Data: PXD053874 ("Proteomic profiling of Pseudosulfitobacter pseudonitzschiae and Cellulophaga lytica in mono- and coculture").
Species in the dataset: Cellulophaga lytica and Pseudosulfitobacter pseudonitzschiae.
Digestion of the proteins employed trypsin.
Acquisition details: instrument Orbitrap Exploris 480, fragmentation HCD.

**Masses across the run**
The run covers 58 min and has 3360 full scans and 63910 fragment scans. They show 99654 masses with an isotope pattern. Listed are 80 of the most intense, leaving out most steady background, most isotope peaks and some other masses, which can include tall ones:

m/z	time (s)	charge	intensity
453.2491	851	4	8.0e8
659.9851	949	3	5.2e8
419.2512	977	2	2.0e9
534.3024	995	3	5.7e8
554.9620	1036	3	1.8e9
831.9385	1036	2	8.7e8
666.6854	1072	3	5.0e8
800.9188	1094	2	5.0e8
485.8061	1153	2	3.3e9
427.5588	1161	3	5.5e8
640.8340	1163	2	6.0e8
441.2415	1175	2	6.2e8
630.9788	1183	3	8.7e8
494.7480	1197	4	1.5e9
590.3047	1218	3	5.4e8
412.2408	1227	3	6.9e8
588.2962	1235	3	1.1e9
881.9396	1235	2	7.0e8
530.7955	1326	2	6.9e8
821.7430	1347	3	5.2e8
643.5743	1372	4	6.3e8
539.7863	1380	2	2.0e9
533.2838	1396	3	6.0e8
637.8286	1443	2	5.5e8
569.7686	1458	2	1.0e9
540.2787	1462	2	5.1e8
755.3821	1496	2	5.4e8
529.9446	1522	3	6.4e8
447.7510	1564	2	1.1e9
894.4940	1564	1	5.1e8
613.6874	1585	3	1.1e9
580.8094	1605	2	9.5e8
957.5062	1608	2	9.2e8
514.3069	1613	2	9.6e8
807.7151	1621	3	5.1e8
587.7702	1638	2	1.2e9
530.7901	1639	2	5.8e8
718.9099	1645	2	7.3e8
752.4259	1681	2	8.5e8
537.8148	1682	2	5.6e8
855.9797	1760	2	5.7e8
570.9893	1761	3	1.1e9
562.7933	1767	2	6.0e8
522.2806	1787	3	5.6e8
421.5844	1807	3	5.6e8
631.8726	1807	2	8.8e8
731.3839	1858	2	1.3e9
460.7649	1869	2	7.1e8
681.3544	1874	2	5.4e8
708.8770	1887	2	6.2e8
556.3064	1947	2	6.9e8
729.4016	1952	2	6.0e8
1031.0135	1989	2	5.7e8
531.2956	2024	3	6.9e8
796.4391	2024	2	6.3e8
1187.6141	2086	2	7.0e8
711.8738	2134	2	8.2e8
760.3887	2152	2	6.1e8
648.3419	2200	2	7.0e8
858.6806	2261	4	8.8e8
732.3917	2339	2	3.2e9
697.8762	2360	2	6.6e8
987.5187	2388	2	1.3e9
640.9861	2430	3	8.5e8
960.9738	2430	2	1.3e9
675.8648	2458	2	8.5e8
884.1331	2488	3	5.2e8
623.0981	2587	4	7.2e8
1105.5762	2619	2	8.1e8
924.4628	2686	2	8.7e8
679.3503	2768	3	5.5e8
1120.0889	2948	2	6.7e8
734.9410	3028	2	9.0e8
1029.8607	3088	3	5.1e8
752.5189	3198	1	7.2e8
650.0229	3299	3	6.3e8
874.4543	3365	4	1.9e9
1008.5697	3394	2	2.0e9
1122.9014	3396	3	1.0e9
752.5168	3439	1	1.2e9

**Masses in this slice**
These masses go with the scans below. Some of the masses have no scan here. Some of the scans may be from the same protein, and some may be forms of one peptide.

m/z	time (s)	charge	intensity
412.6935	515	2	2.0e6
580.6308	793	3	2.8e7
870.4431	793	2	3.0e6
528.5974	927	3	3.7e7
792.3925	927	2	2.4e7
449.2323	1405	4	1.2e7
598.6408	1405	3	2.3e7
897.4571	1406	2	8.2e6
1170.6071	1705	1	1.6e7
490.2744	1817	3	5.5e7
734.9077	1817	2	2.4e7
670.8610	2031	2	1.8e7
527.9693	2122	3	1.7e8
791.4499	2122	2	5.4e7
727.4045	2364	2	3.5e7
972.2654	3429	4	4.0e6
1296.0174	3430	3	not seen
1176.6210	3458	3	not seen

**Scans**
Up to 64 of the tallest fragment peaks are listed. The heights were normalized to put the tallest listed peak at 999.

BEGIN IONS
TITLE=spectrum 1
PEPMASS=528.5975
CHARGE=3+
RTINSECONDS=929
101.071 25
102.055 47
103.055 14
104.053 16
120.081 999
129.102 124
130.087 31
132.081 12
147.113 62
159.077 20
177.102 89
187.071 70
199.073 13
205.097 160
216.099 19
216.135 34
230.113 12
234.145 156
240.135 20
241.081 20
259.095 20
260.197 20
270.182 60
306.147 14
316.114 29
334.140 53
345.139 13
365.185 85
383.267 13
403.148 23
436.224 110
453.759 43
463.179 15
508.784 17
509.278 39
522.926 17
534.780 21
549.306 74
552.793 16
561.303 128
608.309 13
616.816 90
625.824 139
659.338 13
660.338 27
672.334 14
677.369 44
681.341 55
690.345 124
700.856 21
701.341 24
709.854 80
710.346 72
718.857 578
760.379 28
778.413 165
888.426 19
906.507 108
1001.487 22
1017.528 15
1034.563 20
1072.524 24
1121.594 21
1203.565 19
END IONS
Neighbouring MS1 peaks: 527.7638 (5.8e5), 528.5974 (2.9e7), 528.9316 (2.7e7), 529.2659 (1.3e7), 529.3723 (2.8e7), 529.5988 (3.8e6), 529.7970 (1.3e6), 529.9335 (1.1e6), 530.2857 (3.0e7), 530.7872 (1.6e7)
Match: FGEESQKTQIAMSK (very strong, 99%)
Source protein: Butyryl-CoA dehydrogenase (Celly_2543, F0RIL6)
Labelled peaks: 101.07 (Imm-Q), 102.06 (Imm-E), 104.05 (Imm-M), 120.08 (Imm-F), 129.10 (y1-H2O), 130.09 (y1-NH3), 147.11 (y1), 159.08 (GE-CO internal), 177.10 (a2), 187.07 (GE internal), 205.10 (b2), 216.10 (SQ internal), 216.14 (y2-H2O), 230.11 (TQ internal), 234.15 (y2), 306.15 (a3), 316.11 (GEE internal), 334.14 (b3), 345.14 (ESQ internal), 365.19 (y3), 403.15 (GEES internal), 436.22 (y4), 453.76 (y8 2+), 463.18 (b4), 508.78 (y9-H2O 2+), 509.28 (y9-NH3 2+), 522.93 (precursor-NH3 3+), 549.31 (y5), 552.79 (y10-NH3 2+), 561.30 (y10 2+), 616.82 (y11-H2O 2+), 625.82 (y11 2+), 660.34 (y6-NH3), 677.37 (y6), 681.34 (y12-H2O 2+), 690.35 (y12 2+), 709.85 (y13-H2O 2+), 718.86 (y13 2+), 778.41 (y7), 906.51 (y8), 1034.56 (y9), 1121.59 (y10)

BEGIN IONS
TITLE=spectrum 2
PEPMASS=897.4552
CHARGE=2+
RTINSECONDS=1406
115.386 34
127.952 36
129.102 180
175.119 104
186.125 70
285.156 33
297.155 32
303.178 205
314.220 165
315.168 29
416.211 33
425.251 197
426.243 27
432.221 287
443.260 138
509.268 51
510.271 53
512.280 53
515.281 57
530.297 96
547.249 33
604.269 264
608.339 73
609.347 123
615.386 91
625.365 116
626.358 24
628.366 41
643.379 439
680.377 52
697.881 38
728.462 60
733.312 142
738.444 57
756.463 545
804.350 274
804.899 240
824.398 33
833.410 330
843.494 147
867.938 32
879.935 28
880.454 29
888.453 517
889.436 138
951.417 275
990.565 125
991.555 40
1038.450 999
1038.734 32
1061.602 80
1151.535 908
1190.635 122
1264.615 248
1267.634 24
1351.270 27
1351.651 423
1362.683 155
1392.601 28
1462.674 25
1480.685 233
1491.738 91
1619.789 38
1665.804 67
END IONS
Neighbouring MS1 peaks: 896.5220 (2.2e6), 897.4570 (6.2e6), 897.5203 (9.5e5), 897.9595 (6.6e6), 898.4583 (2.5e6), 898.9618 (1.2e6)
Match: KGKESIISFAEGDEQR (very strong, 99%)
Source protein: Butyryl-CoA dehydrogenase (Celly_2543, F0RIL6)
Labelled peaks: 175.12 (y1), 186.13 (b2), 297.16 (GKE-H2O internal), 303.18 (y2), 314.22 (b3), 315.17 (GKE internal), 425.25 (b4-H2O), 432.22 (y3), 443.26 (b4), 512.28 (b5-H2O), 530.30 (b5), 547.25 (y4), 604.27 (y5), 615.39 (a6), 625.37 (b6-H2O), 626.36 (b6-NH3), 643.38 (b6), 733.31 (y6), 756.46 (b7), 804.35 (y7), 804.90 (y14 2+), 824.40 (y15-H2O 2+), 833.41 (y15 2+), 843.49 (b8), 888.45 (precursor-H2O 2+), 951.42 (y8), 990.57 (b9), 1038.45 (y9), 1061.60 (b10), 1151.54 (y10), 1190.64 (b11), 1264.62 (y11), 1351.65 (y12), 1362.68 (b13), 1462.67 (y13-H2O), 1480.69 (y13), 1491.74 (b14), 1619.79 (b15), 1665.80 (y15)

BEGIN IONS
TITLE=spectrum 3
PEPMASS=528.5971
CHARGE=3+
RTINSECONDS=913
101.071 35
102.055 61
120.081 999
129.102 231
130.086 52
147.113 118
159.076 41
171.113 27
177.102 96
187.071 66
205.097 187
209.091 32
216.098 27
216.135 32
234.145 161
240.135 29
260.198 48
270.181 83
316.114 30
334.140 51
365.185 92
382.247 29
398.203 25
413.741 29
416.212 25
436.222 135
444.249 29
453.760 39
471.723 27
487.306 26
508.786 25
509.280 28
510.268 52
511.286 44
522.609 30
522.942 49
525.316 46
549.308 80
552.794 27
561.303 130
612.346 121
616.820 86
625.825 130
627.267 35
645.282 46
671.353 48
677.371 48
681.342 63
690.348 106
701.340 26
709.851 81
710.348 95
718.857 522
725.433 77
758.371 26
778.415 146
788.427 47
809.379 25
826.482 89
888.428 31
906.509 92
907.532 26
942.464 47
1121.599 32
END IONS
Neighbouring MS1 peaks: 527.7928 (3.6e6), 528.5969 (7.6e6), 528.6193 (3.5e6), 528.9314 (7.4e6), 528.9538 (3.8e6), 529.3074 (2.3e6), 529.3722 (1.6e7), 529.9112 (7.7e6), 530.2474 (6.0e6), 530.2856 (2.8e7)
Same precursor as scan 1 and at about the same time. The peaks in common include scan 1's y7, y8, y8 2+, y10, y10 2+, y11 2+, y12 2+ and y13 2+.
Match: FGEESQKTQIAMSK (very strong, 99%)
Source protein: Butyryl-CoA dehydrogenase (Celly_2543, F0RIL6)
Labelled peaks: 101.07 (Imm-Q), 102.06 (Imm-E), 120.08 (Imm-F), 129.10 (y1-H2O), 130.09 (y1-NH3), 147.11 (y1), 159.08 (GE-CO internal), 177.10 (a2), 187.07 (GE internal), 205.10 (b2), 216.10 (SQ internal), 216.14 (y2-H2O), 234.15 (y2), 316.11 (GEE internal), 334.14 (b3), 365.19 (y3), 436.22 (y4), 453.76 (y8 2+), 508.79 (y9-H2O 2+), 549.31 (y5), 552.79 (y10-NH3 2+), 561.30 (y10 2+), 616.82 (y11-H2O 2+), 625.83 (y11 2+), 677.37 (y6), 681.34 (y12-H2O 2+), 690.35 (y12 2+), 709.85 (y13-H2O 2+), 710.35 (y13-NH3 2+), 718.86 (y13 2+), 778.42 (y7), 906.51 (y8), 1121.60 (y10)
Likely also present: NKDEGTLTLSHQIK, 3+, precursor 528.62. Ions: 260.20 (y2), 525.32 (y4), 612.35 (y5), 645.28 (b6), 725.43 (y6), 758.37 (b7), 826.48 (y7)

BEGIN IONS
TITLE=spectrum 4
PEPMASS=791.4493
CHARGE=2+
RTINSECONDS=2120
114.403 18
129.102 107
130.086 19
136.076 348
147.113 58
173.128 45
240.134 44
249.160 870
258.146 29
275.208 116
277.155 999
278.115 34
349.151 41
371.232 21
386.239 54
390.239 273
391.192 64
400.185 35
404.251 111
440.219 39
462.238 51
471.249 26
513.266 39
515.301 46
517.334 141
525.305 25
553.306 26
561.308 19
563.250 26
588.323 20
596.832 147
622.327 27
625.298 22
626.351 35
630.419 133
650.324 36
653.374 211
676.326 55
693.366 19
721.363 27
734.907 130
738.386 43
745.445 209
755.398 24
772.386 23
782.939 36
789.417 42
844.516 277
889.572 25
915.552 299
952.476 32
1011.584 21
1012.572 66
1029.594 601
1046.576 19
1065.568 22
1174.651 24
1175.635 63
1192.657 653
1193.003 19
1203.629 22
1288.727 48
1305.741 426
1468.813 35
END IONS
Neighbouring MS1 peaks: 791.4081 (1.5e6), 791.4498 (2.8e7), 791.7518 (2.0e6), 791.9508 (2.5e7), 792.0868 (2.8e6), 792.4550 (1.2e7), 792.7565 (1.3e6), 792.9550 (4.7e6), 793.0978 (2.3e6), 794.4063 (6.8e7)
Match: LYLYNAVDIIEKK (very strong, 99%)
Source protein: Butyryl-CoA dehydrogenase (Celly_2543, F0RIL6)
Labelled peaks: 129.10 (y1-H2O), 130.09 (y1-NH3), 136.08 (Imm-Y), 147.11 (y1), 240.13 (EK-H2O internal), 249.16 (a2), 258.15 (EK internal), 275.21 (y2), 277.16 (b2), 278.12 (YN internal), 349.15 (YNA internal), 371.23 (IEK internal), 386.24 (y3-H2O), 390.24 (b3), 400.19 (NAVD internal), 404.25 (y3), 440.22 (YLY internal), 462.24 (LYNA internal), 471.25 (DIIE internal), 515.30 (y9 2+), 517.33 (y4), 525.31 (a4), 553.31 (b4), 588.32 (y10-NH3 2+), 596.83 (y10 2+), 630.42 (y5), 650.32 (b5-NH3), 653.37 (y11 2+), 721.36 (b6-NH3), 734.91 (y12 2+), 738.39 (b6), 745.45 (y6), 782.94 (precursor-NH3 2+), 844.52 (y7), 915.55 (y8), 952.48 (b8), 1011.58 (y9-H2O), 1012.57 (y9-NH3), 1029.59 (y9), 1065.57 (b9), 1174.65 (y10-H2O), 1175.64 (y10-NH3), 1192.66 (y10), 1288.73 (y11-NH3), 1305.74 (y11), 1468.81 (y12)

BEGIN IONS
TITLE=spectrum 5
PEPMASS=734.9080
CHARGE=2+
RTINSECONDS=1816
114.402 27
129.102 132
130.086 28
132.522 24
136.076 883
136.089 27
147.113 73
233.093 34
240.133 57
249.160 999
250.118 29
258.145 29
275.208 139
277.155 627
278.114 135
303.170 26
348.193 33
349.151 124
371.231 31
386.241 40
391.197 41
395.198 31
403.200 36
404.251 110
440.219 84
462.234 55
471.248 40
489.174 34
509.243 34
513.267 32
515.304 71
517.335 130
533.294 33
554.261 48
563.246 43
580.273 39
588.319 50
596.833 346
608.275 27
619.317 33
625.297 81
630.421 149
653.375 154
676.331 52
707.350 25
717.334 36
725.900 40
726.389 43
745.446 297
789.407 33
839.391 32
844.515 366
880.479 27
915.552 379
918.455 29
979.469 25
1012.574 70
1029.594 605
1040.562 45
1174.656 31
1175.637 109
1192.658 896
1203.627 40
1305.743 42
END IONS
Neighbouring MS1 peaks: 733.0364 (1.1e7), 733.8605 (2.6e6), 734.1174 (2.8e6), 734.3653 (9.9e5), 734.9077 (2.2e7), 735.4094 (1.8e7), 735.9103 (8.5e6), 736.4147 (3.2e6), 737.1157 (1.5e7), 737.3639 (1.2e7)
Relative to scan 4, this peptide measures about 113.08 Da lighter. Shared peaks include that scan's y7, y8, y9, y9 2+, y10, y10 2+, y11 and y11 2+. Moved by the same mass: that scan's b3 to 277.16 (b2 here), b4 to 440.22 (b3 here), b6 to 625.30 (b5 here), b8 to 839.39 (b7 here).
Match: YLYNAVDIIEKK (very strong, 99%)
Source protein: Butyryl-CoA dehydrogenase (Celly_2543, F0RIL6)
Labelled peaks: 129.10 (y1-H2O), 130.09 (y1-NH3), 136.08 (Imm-Y), 147.11 (y1), 240.13 (EK-H2O internal), 249.16 (a2), 250.12 (YN-CO internal), 258.15 (EK internal), 275.21 (y2), 277.16 (b2), 278.11 (YN internal), 349.15 (YNA internal), 371.23 (IEK internal), 386.24 (y3-H2O), 391.20 (LYN internal), 404.25 (y3), 440.22 (b3), 462.23 (LYNA internal), 471.25 (DIIE internal), 515.30 (y9 2+), 517.34 (y4), 554.26 (b4), 588.32 (y10-NH3 2+), 596.83 (y10 2+), 608.28 (b5-NH3), 625.30 (b5), 630.42 (y5), 653.38 (y11 2+), 725.90 (precursor-H2O 2+), 726.39 (precursor-NH3 2+), 745.45 (y6), 839.39 (b7), 844.52 (y7), 915.55 (y8), 1012.57 (y9-NH3), 1029.59 (y9), 1174.66 (y10-H2O), 1175.64 (y10-NH3), 1192.66 (y10), 1305.74 (y11)

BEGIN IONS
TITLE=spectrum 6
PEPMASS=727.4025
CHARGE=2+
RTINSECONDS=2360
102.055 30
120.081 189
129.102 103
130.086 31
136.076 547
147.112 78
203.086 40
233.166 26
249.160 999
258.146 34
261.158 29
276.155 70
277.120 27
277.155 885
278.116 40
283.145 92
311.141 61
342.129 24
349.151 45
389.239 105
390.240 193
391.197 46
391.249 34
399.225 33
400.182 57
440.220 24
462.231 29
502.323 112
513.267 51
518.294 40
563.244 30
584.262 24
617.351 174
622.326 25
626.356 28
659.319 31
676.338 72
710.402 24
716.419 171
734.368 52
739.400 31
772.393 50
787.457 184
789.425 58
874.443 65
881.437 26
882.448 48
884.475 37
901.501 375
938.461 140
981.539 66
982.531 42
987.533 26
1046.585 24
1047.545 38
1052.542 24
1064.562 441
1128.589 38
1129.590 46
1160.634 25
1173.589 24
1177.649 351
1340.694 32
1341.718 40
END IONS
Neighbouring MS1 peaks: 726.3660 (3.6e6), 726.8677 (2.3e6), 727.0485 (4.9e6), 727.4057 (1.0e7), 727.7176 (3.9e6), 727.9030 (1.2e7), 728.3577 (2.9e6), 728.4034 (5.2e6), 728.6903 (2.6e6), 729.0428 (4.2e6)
Against scan 4, the neutral mass is about 128.09 Da lighter. Recurring here: scan 4's b2, b3 and y1. Shifted by that mass: scan 4's y3 to 276.16 (y2 here), y4 to 389.24 (y3 here), y5 to 502.32 (y4 here), y6 to 617.35 (y5 here), y7 to 716.42 (y6 here).
Match: LYLYNAVDIIEK (very strong, 99%)
Source protein: Butyryl-CoA dehydrogenase (Celly_2543, F0RIL6)
Labelled peaks: 102.06 (Imm-E), 129.10 (y1-H2O), 130.09 (y1-NH3), 136.08 (Imm-Y), 147.11 (y1), 249.16 (a2), 258.15 (y2-H2O), 276.16 (y2), 277.16 (b2), 278.12 (YN internal), 349.15 (YNA internal), 389.24 (y3), 390.24 (b3), 391.20 (LYN internal), 399.23 (AVDI internal), 400.18 (NAVD internal), 440.22 (YLY internal), 502.32 (y4), 617.35 (y5), 716.42 (y6), 787.46 (y7), 884.48 (y8-NH3), 901.50 (y8), 1047.55 (b9-H2O), 1064.56 (y9), 1160.63 (b10-H2O), 1177.65 (y10)
Likely also present: GLKVPEDIEFIGFTDGNLSK, 3+, precursor 727.05. Ions: 518.29 (y5), 734.37 (y7), 739.40 (b7), 881.44 (y8), 938.46 (y9), 1128.59 (b10)

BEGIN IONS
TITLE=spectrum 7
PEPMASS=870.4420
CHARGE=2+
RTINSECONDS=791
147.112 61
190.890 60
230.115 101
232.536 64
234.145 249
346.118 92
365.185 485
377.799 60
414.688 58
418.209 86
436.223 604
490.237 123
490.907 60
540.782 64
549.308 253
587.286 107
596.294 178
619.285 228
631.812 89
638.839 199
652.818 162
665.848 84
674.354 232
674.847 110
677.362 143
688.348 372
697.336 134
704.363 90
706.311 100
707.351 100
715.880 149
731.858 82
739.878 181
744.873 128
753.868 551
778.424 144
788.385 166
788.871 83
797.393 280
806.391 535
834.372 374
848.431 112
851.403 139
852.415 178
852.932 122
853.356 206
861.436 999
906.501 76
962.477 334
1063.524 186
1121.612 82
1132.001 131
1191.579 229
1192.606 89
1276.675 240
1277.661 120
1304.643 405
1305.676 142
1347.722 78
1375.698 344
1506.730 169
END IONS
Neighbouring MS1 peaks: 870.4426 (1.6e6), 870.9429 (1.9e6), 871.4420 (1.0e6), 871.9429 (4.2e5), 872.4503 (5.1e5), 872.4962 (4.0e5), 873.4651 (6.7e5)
Compared with scan 1, the neutral mass is about 156.10 Da heavier. Shared peaks include scan 1's y2, y3, y4, y5, y6, y7, y8 and y10. Moved by the same mass: that scan's b3 to 490.24 (b4 here), b4 to 619.29 (b5 here).
Match: RFGEESQKTQIAMSK (very strong, 99%)
Source protein: Butyryl-CoA dehydrogenase (Celly_2543, F0RIL6)
Labelled peaks: 147.11 (y1), 230.12 (TQ internal), 234.15 (y2), 365.19 (y3), 418.21 (y4-H2O), 436.22 (y4), 490.24 (b4), 549.31 (y5), 587.29 (b10-H2O 2+), 596.29 (b10 2+), 619.29 (b5), 677.36 (y6), 688.35 (b12 2+), 706.31 (b6), 744.87 (b13-H2O 2+), 753.87 (b13 2+), 778.42 (y7), 788.39 (b14-H2O 2+), 788.87 (b14-NH3 2+), 797.39 (b14 2+), 834.37 (b7), 861.44 (precursor-H2O 2+), 906.50 (y8), 962.48 (b8), 1063.52 (b9), 1121.61 (y10), 1191.58 (b10), 1304.64 (b11), 1375.70 (b12), 1506.73 (b13)

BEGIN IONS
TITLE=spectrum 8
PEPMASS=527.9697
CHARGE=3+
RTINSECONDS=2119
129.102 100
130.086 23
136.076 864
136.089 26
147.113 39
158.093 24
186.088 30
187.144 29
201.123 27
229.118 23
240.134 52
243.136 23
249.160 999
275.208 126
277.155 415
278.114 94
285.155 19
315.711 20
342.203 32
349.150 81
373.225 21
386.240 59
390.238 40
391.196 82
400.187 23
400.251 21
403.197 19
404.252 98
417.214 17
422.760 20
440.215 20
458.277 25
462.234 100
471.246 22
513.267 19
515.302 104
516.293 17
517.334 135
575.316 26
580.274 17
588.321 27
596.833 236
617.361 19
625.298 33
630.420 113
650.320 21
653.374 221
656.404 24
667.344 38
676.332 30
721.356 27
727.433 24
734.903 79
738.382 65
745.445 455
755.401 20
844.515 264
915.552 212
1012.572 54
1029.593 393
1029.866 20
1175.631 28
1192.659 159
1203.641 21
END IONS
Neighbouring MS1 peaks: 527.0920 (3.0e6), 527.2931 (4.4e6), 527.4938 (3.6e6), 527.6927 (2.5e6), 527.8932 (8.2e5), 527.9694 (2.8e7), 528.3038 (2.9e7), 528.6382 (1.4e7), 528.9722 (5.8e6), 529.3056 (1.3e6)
The same neutral mass as scan 4, at another charge and at about the same time. Recurring here: that scan's y7, y8, y9, y9 2+, y10, y10 2+, y11 2+ and y12 2+.
Match: LYLYNAVDIIEKK (very strong, 99%)
Source protein: Butyryl-CoA dehydrogenase (Celly_2543, F0RIL6)
Labelled peaks: 129.10 (y1-H2O), 130.09 (y1-NH3), 136.08 (Imm-Y), 147.11 (y1), 158.09 (NA-CO internal), 186.09 (NA internal), 201.12 (DI-CO internal), 229.12 (DI internal), 243.14 (IE internal), 249.16 (a2), 275.21 (y2), 277.16 (b2), 278.11 (YN internal), 285.16 (NAV internal), 315.71 (y5 2+), 342.20 (DII internal), 349.15 (YNA internal), 373.23 (y6 2+), 386.24 (y3-H2O), 390.24 (b3), 391.20 (LYN internal), 404.25 (y3), 422.76 (y7 2+), 440.22 (YLY internal), 458.28 (y8 2+), 462.23 (LYNA internal), 471.25 (DIIE internal), 515.30 (y9 2+), 517.33 (y4), 588.32 (y10-NH3 2+), 596.83 (y10 2+), 630.42 (y5), 650.32 (b5-NH3), 653.37 (y11 2+), 667.34 (b5), 721.36 (b6-NH3), 727.43 (y6-H2O), 734.90 (y12 2+), 738.38 (b6), 745.45 (y6), 844.52 (y7), 915.55 (y8), 1012.57 (y9-NH3), 1029.59 (y9), 1175.63 (y10-NH3), 1192.66 (y10)

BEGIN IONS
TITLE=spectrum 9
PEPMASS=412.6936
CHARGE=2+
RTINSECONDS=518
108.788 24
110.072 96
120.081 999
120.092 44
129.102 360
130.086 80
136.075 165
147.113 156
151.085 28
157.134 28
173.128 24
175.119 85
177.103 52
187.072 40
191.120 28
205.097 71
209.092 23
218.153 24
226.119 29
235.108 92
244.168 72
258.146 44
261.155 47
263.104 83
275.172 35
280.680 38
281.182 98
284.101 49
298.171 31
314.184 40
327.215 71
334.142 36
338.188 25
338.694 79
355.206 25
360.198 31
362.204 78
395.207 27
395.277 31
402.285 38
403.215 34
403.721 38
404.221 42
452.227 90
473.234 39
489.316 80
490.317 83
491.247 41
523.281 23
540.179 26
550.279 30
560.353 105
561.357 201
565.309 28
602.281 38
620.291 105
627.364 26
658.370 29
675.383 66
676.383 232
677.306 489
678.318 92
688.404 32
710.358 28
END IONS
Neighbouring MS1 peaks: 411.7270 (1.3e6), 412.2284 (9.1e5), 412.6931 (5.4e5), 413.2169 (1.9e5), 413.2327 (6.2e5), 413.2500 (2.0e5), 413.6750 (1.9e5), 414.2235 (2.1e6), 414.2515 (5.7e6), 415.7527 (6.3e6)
Compared with scan 3, the neutral mass is about 759.40 Da lighter. Shared peaks include that scan's b2, b3 and y1. Shifted by that mass: that scan's y10 to 362.20 (y3 here).
Match: FGEESQK (very strong, 99%)
Source protein: Butyryl-CoA dehydrogenase (Celly_2543, F0RIL6)
Labelled peaks: 120.08 (Imm-F), 129.10 (y1-H2O), 130.09 (y1-NH3), 147.11 (y1), 177.10 (a2), 187.07 (GE internal), 205.10 (b2), 258.15 (y2-NH3), 275.17 (y2), 334.14 (b3), 362.20 (y3), 473.23 (y4-H2O), 491.25 (y4), 602.28 (y5-H2O), 620.29 (y5), 677.31 (y6)
Likely also present: FDASVKR, 2+, precursor 411.73. Ions: 175.12 (y1), 263.10 (b2), 402.29 (y3), 489.32 (y4), 560.35 (y5), 675.38 (y6)

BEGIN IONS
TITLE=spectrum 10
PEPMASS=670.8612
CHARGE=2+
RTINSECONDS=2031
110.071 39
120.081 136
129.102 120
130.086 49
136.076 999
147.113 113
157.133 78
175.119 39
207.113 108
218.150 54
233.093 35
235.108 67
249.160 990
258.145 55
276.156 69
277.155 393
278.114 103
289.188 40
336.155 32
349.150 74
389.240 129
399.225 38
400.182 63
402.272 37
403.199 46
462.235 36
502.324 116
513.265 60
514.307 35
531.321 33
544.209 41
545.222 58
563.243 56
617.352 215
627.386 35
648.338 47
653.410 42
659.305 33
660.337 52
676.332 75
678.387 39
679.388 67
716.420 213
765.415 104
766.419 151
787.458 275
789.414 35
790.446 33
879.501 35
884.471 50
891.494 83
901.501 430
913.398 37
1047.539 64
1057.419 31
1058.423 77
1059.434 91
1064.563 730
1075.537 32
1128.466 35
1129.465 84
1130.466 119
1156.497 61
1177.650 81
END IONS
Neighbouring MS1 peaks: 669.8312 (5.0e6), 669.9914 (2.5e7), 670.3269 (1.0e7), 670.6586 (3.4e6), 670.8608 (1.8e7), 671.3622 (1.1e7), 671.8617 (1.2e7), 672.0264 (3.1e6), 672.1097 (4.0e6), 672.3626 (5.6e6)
Relative to scan 6, the neutral mass is about 113.08 Da lighter. The peaks in common include that scan's y3, y4, y5, y6, y7, y8, y9 and y10. Shifted by that mass: scan 6's b3 to 277.16 (b2 here).
Match: YLYNAVDIIEK (very strong, 99%)
Source protein: Butyryl-CoA dehydrogenase (Celly_2543, F0RIL6)
Labelled peaks: 129.10 (y1-H2O), 130.09 (y1-NH3), 136.08 (Imm-Y), 147.11 (y1), 249.16 (a2), 258.15 (y2-H2O), 276.16 (y2), 277.16 (b2), 278.11 (YN internal), 349.15 (YNA internal), 389.24 (y3), 399.23 (AVDI internal), 400.18 (NAVD internal), 462.24 (LYNA internal), 502.32 (y4), 617.35 (y5), 716.42 (y6), 787.46 (y7), 884.47 (y8-NH3), 901.50 (y8), 1064.56 (y9), 1177.65 (y10)

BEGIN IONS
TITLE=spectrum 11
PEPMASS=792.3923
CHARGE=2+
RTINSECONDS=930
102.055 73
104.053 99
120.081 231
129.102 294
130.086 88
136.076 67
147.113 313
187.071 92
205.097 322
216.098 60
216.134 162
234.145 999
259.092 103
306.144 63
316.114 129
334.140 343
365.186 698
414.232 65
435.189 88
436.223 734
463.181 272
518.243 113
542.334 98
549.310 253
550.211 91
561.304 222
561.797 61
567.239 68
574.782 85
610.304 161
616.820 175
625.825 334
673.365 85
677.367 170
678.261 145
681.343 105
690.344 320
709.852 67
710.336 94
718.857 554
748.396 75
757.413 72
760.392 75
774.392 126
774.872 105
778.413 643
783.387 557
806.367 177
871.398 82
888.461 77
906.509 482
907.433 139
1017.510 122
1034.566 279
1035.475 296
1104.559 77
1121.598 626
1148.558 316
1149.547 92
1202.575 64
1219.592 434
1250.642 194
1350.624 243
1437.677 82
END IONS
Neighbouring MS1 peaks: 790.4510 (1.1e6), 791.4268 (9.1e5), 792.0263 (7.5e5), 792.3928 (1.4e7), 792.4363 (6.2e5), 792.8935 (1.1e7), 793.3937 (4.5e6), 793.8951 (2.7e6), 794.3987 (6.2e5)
The same neutral mass as scan 3, at another charge and at about the same time. Shared peaks include scan 3's y6, y7, y8, y10, y10 2+, y11 2+, y12 2+ and y13 2+.
Match: FGEESQKTQIAMSK (very strong, 99%)
Source protein: Butyryl-CoA dehydrogenase (Celly_2543, F0RIL6)
Labelled peaks: 102.06 (Imm-E), 104.05 (Imm-M), 120.08 (Imm-F), 129.10 (y1-H2O), 130.09 (y1-NH3), 147.11 (y1), 187.07 (GE internal), 205.10 (b2), 216.10 (SQ internal), 216.13 (y2-H2O), 234.15 (y2), 259.09 (EE internal), 306.14 (a3), 316.11 (GEE internal), 334.14 (b3), 365.19 (y3), 414.23 (TQIA internal), 435.19 (a4), 436.22 (y4), 463.18 (b4), 518.24 (b9 2+), 549.31 (y5), 550.21 (b5), 561.30 (y10 2+), 574.78 (b10 2+), 610.30 (b11 2+), 616.82 (y11-H2O 2+), 625.83 (y11 2+), 677.37 (y6), 681.34 (y12-H2O 2+), 690.34 (y12 2+), 709.85 (y13-H2O 2+), 710.34 (b13-H2O 2+), 718.86 (y13 2+), 778.41 (y7), 783.39 (precursor-H2O 2+), 806.37 (b7), 906.51 (y8), 1034.57 (y9), 1035.48 (b9), 1121.60 (y10), 1148.56 (b10), 1202.58 (b11-NH3), 1219.59 (b11), 1250.64 (y11), 1350.62 (b12), 1437.68 (b13)

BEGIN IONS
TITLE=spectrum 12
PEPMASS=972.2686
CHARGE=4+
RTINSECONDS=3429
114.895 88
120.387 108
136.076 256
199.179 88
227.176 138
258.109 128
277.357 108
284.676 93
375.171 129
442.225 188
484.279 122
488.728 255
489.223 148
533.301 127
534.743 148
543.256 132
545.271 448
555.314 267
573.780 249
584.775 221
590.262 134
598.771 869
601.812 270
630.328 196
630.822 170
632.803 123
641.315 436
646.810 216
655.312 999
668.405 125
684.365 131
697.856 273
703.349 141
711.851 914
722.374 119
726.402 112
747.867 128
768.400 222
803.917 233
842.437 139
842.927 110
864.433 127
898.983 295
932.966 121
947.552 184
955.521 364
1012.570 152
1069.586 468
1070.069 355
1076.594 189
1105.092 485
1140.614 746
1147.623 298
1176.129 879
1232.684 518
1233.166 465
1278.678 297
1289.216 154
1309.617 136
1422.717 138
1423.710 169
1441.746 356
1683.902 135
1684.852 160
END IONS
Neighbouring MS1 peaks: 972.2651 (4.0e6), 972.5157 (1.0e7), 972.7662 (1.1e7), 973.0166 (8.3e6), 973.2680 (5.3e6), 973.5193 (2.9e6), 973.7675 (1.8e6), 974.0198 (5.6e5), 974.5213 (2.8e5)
Match: YGPQLEDHQQLLIAAADILIEIYMAESTILRTEK (very strong, 99%)
Source protein: Butyryl-CoA dehydrogenase (Celly_2543, F0RIL6)
Labelled peaks: 136.08 (Imm-Y), 199.18 (LL-CO internal), 227.18 (LL internal), 258.11 (AAD internal), 533.30 (y4), 534.74 (b9 2+), 590.26 (b10-NH3 2+), 598.77 (b10 2+), 646.81 (b11-NH3 2+), 655.31 (b11 2+), 703.35 (b12-NH3 2+), 711.85 (b12 2+), 768.40 (b13 2+), 803.92 (b14 2+), 842.44 (y14 2+), 898.98 (y15 2+), 947.55 (y8), 955.52 (y16 2+), 1069.59 (y18 2+), 1076.59 (y9), 1105.09 (y19 2+), 1140.61 (y20 2+), 1147.62 (y10), 1176.13 (y21 2+), 1232.68 (y22 2+), 1278.68 (y11), 1289.22 (y23 2+), 1309.62 (b11), 1422.72 (b12), 1423.71 (y12-H2O), 1441.75 (y12)

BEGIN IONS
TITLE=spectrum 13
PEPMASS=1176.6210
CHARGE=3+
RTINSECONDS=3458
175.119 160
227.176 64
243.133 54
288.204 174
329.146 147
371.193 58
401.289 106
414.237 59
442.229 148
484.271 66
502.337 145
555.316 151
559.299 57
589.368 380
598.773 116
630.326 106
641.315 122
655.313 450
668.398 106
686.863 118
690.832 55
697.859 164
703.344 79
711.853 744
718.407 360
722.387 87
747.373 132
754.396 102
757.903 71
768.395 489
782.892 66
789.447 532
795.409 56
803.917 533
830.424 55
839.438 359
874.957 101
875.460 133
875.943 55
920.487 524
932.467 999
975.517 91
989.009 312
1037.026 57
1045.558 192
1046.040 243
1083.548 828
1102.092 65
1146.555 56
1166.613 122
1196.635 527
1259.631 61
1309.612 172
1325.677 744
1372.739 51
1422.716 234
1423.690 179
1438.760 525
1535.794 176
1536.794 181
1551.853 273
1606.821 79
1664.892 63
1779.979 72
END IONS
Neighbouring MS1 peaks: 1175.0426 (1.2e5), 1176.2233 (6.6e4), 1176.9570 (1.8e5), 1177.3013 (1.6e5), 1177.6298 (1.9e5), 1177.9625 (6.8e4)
Compared with scan 12, the neutral mass is about 358.20 Da lighter. Recurring here: that scan's b10 2+, b11, b11 2+, b12, b12 2+, b13 2+ and b14 2+. Moved by the same mass: that scan's y11 to 920.49 (y8 here), y12 to 1083.55 (y9 here).
Match: YGPQLEDHQQLLIAAADILIEIYMAESTILR (very strong, 99%)
Source protein: Butyryl-CoA dehydrogenase (Celly_2543, F0RIL6)
Labelled peaks: 175.12 (y1), 227.18 (LL internal), 243.13 (LE internal), 288.20 (y2), 329.15 (AAAD internal), 371.19 (QLE internal), 401.29 (y3), 502.34 (y4), 589.37 (y5), 598.77 (b10 2+), 655.31 (b11 2+), 703.34 (b12-NH3 2+), 711.85 (b12 2+), 718.41 (y6), 768.40 (b13 2+), 789.45 (y7), 795.41 (b14-NH3 2+), 803.92 (b14 2+), 830.42 (b15-H2O 2+), 839.44 (b15 2+), 874.96 (b16 2+), 875.46 (b16 2+ M+1), 920.49 (y8), 932.47 (b17 2+), 989.01 (b18 2+), 1037.03 (b19-NH3 2+), 1045.56 (b19 2+), 1083.55 (y9), 1102.09 (b20 2+), 1166.61 (b21 2+), 1196.64 (y10), 1309.61 (b11), 1325.68 (y11), 1422.72 (b12), 1438.76 (y12), 1535.79 (b13), 1536.79 (b13 M+1), 1551.85 (y13), 1606.82 (b14), 1779.98 (y15)

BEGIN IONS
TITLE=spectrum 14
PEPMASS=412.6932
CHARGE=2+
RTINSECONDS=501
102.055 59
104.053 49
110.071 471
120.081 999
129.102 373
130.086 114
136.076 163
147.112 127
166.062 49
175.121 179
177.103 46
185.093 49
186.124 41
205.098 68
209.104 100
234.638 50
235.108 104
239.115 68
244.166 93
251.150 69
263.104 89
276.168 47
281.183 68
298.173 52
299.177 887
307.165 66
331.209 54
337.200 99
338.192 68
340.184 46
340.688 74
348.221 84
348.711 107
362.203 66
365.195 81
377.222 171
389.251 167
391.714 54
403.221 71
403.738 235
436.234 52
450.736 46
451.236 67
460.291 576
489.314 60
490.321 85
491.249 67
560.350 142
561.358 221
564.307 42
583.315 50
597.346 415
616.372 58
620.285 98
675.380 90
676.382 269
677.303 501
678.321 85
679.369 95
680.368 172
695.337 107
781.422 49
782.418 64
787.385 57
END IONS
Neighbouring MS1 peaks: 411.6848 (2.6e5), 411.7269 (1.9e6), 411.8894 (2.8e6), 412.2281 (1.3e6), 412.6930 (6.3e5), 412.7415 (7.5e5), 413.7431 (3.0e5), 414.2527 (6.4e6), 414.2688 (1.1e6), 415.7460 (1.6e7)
Same precursor as scan 9 and at about the same time. Recurring here: that scan's b2, y1, y3, y4, y5 and y6.
Match: FGEESQK (very strong, 98%)
Source protein: Butyryl-CoA dehydrogenase (Celly_2543, F0RIL6)
Labelled peaks: 102.06 (Imm-E), 120.08 (Imm-F), 129.10 (y1-H2O), 130.09 (y1-NH3), 147.11 (y1), 177.10 (a2), 205.10 (b2), 362.20 (y3), 491.25 (y4), 620.29 (y5), 677.30 (y6)

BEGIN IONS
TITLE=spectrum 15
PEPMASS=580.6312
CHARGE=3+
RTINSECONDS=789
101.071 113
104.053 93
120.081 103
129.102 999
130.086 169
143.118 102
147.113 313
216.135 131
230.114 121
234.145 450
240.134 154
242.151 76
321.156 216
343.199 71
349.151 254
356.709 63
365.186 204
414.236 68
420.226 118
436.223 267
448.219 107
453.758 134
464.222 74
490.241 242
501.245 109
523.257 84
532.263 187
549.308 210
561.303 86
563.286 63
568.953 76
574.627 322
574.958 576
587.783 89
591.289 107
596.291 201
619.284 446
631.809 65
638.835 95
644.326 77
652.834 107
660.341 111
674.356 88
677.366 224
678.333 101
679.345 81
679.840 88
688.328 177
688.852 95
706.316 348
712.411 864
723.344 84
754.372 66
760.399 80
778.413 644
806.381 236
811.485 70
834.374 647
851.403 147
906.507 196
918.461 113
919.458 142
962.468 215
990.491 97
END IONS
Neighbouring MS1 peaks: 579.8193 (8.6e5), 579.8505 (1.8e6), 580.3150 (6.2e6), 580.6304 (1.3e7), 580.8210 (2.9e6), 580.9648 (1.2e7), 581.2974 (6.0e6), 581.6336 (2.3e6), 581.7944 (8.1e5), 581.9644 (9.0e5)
The same neutral mass as scan 7, at another charge and at about the same time. The peaks in common include that scan's y1, y2, y3, y4, y5, y6, y7 and y8.
Match: RFGEESQKTQIAMSK (very strong, 99%)
Source protein: Butyryl-CoA dehydrogenase (Celly_2543, F0RIL6)
Labelled peaks: 101.07 (Imm-Q), 104.05 (Imm-M), 120.08 (Imm-F), 129.10 (y1-H2O), 130.09 (y1-NH3), 147.11 (y1), 216.14 (y2-H2O), 230.11 (TQ internal), 234.15 (y2), 242.15 (QI internal), 343.20 (TQI internal), 365.19 (y3), 414.24 (TQIA internal), 436.22 (y4), 453.76 (y8 2+), 490.24 (b4), 523.26 (b9-H2O 2+), 532.26 (b9 2+), 549.31 (y5), 561.30 (y10 2+), 574.63 (precursor-H2O 3+), 574.96 (precursor-NH3 3+), 587.78 (b10-NH3 2+), 591.29 (a5), 596.29 (b10 2+), 619.28 (b5), 644.33 (b11-NH3 2+), 652.83 (b11 2+), 660.34 (y6-NH3), 677.37 (y6), 679.35 (b12-H2O 2+), 679.84 (b12-NH3 2+), 706.32 (b6), 760.40 (y7-H2O), 778.41 (y7), 806.38 (a7), 834.37 (b7), 906.51 (y8), 962.47 (b8)

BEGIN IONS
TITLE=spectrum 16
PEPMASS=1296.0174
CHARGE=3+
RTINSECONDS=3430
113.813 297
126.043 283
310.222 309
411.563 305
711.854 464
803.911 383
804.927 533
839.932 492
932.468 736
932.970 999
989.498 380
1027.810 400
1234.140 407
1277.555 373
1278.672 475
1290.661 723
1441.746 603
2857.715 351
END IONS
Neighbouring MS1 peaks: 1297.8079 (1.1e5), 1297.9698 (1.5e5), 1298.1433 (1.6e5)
Same neutral mass as scan 12, at another charge and at about the same time. Shared peaks include that scan's b12 2+, b14 2+, y11 and y12.
Match: YGPQLEDHQQLLIAAADILIEIYMAESTILRTEK (weak, 60%)
Source protein: Butyryl-CoA dehydrogenase (Celly_2543, F0RIL6), if the peptide is right
Labelled peaks: 711.85 (b12 2+), 803.91 (b14 2+), 932.47 (b17 2+), 932.97 (b17 2+ M+1), 1278.67 (y11), 1441.75 (y12)

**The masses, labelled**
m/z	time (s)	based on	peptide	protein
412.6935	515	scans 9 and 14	FGEESQK	Butyryl-CoA dehydrogenase (F0RIL6)
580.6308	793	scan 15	RFGEESQKTQIAMSK	Butyryl-CoA dehydrogenase (F0RIL6)
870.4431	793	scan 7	RFGEESQKTQIAMSK	Butyryl-CoA dehydrogenase (F0RIL6)
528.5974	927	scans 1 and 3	FGEESQKTQIAMSK	Butyryl-CoA dehydrogenase (F0RIL6)
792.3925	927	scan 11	FGEESQKTQIAMSK	Butyryl-CoA dehydrogenase (F0RIL6)
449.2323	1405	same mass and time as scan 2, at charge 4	KGKESIISFAEGDEQR	Butyryl-CoA dehydrogenase (F0RIL6)
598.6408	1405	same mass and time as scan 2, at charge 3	KGKESIISFAEGDEQR	Butyryl-CoA dehydrogenase (F0RIL6)
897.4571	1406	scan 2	KGKESIISFAEGDEQR	Butyryl-CoA dehydrogenase (F0RIL6)
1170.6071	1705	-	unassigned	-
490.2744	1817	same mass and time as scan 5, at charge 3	YLYNAVDIIEKK	Butyryl-CoA dehydrogenase (F0RIL6)
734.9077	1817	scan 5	YLYNAVDIIEKK	Butyryl-CoA dehydrogenase (F0RIL6)
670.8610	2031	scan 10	YLYNAVDIIEK	Butyryl-CoA dehydrogenase (F0RIL6)
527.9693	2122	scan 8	LYLYNAVDIIEKK	Butyryl-CoA dehydrogenase (F0RIL6)
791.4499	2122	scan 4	LYLYNAVDIIEKK	Butyryl-CoA dehydrogenase (F0RIL6)
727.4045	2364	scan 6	LYLYNAVDIIEK	Butyryl-CoA dehydrogenase (F0RIL6)
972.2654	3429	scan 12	YGPQLEDHQQLLIAAADILIEIYMAESTILRTEK	Butyryl-CoA dehydrogenase (F0RIL6)
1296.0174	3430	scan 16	YGPQLEDHQQLLIAAADILIEIYMAESTILRTEK (uncertain)	Butyryl-CoA dehydrogenase (F0RIL6), if the peptide is right
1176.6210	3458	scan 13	YGPQLEDHQQLLIAAADILIEIYMAESTILR	Butyryl-CoA dehydrogenase (F0RIL6)

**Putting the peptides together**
- Scans 1, 2, 3, 4, 5, 6, 7, 8, 9, 10, 11, 12, 13, 14 and 15: 10 peptides of Butyryl-CoA dehydrogenase (Celly_2543, F0RIL6). These scans cover residues 486-519 and 523-565 of its 602 residues. Scan 16 may belong here too.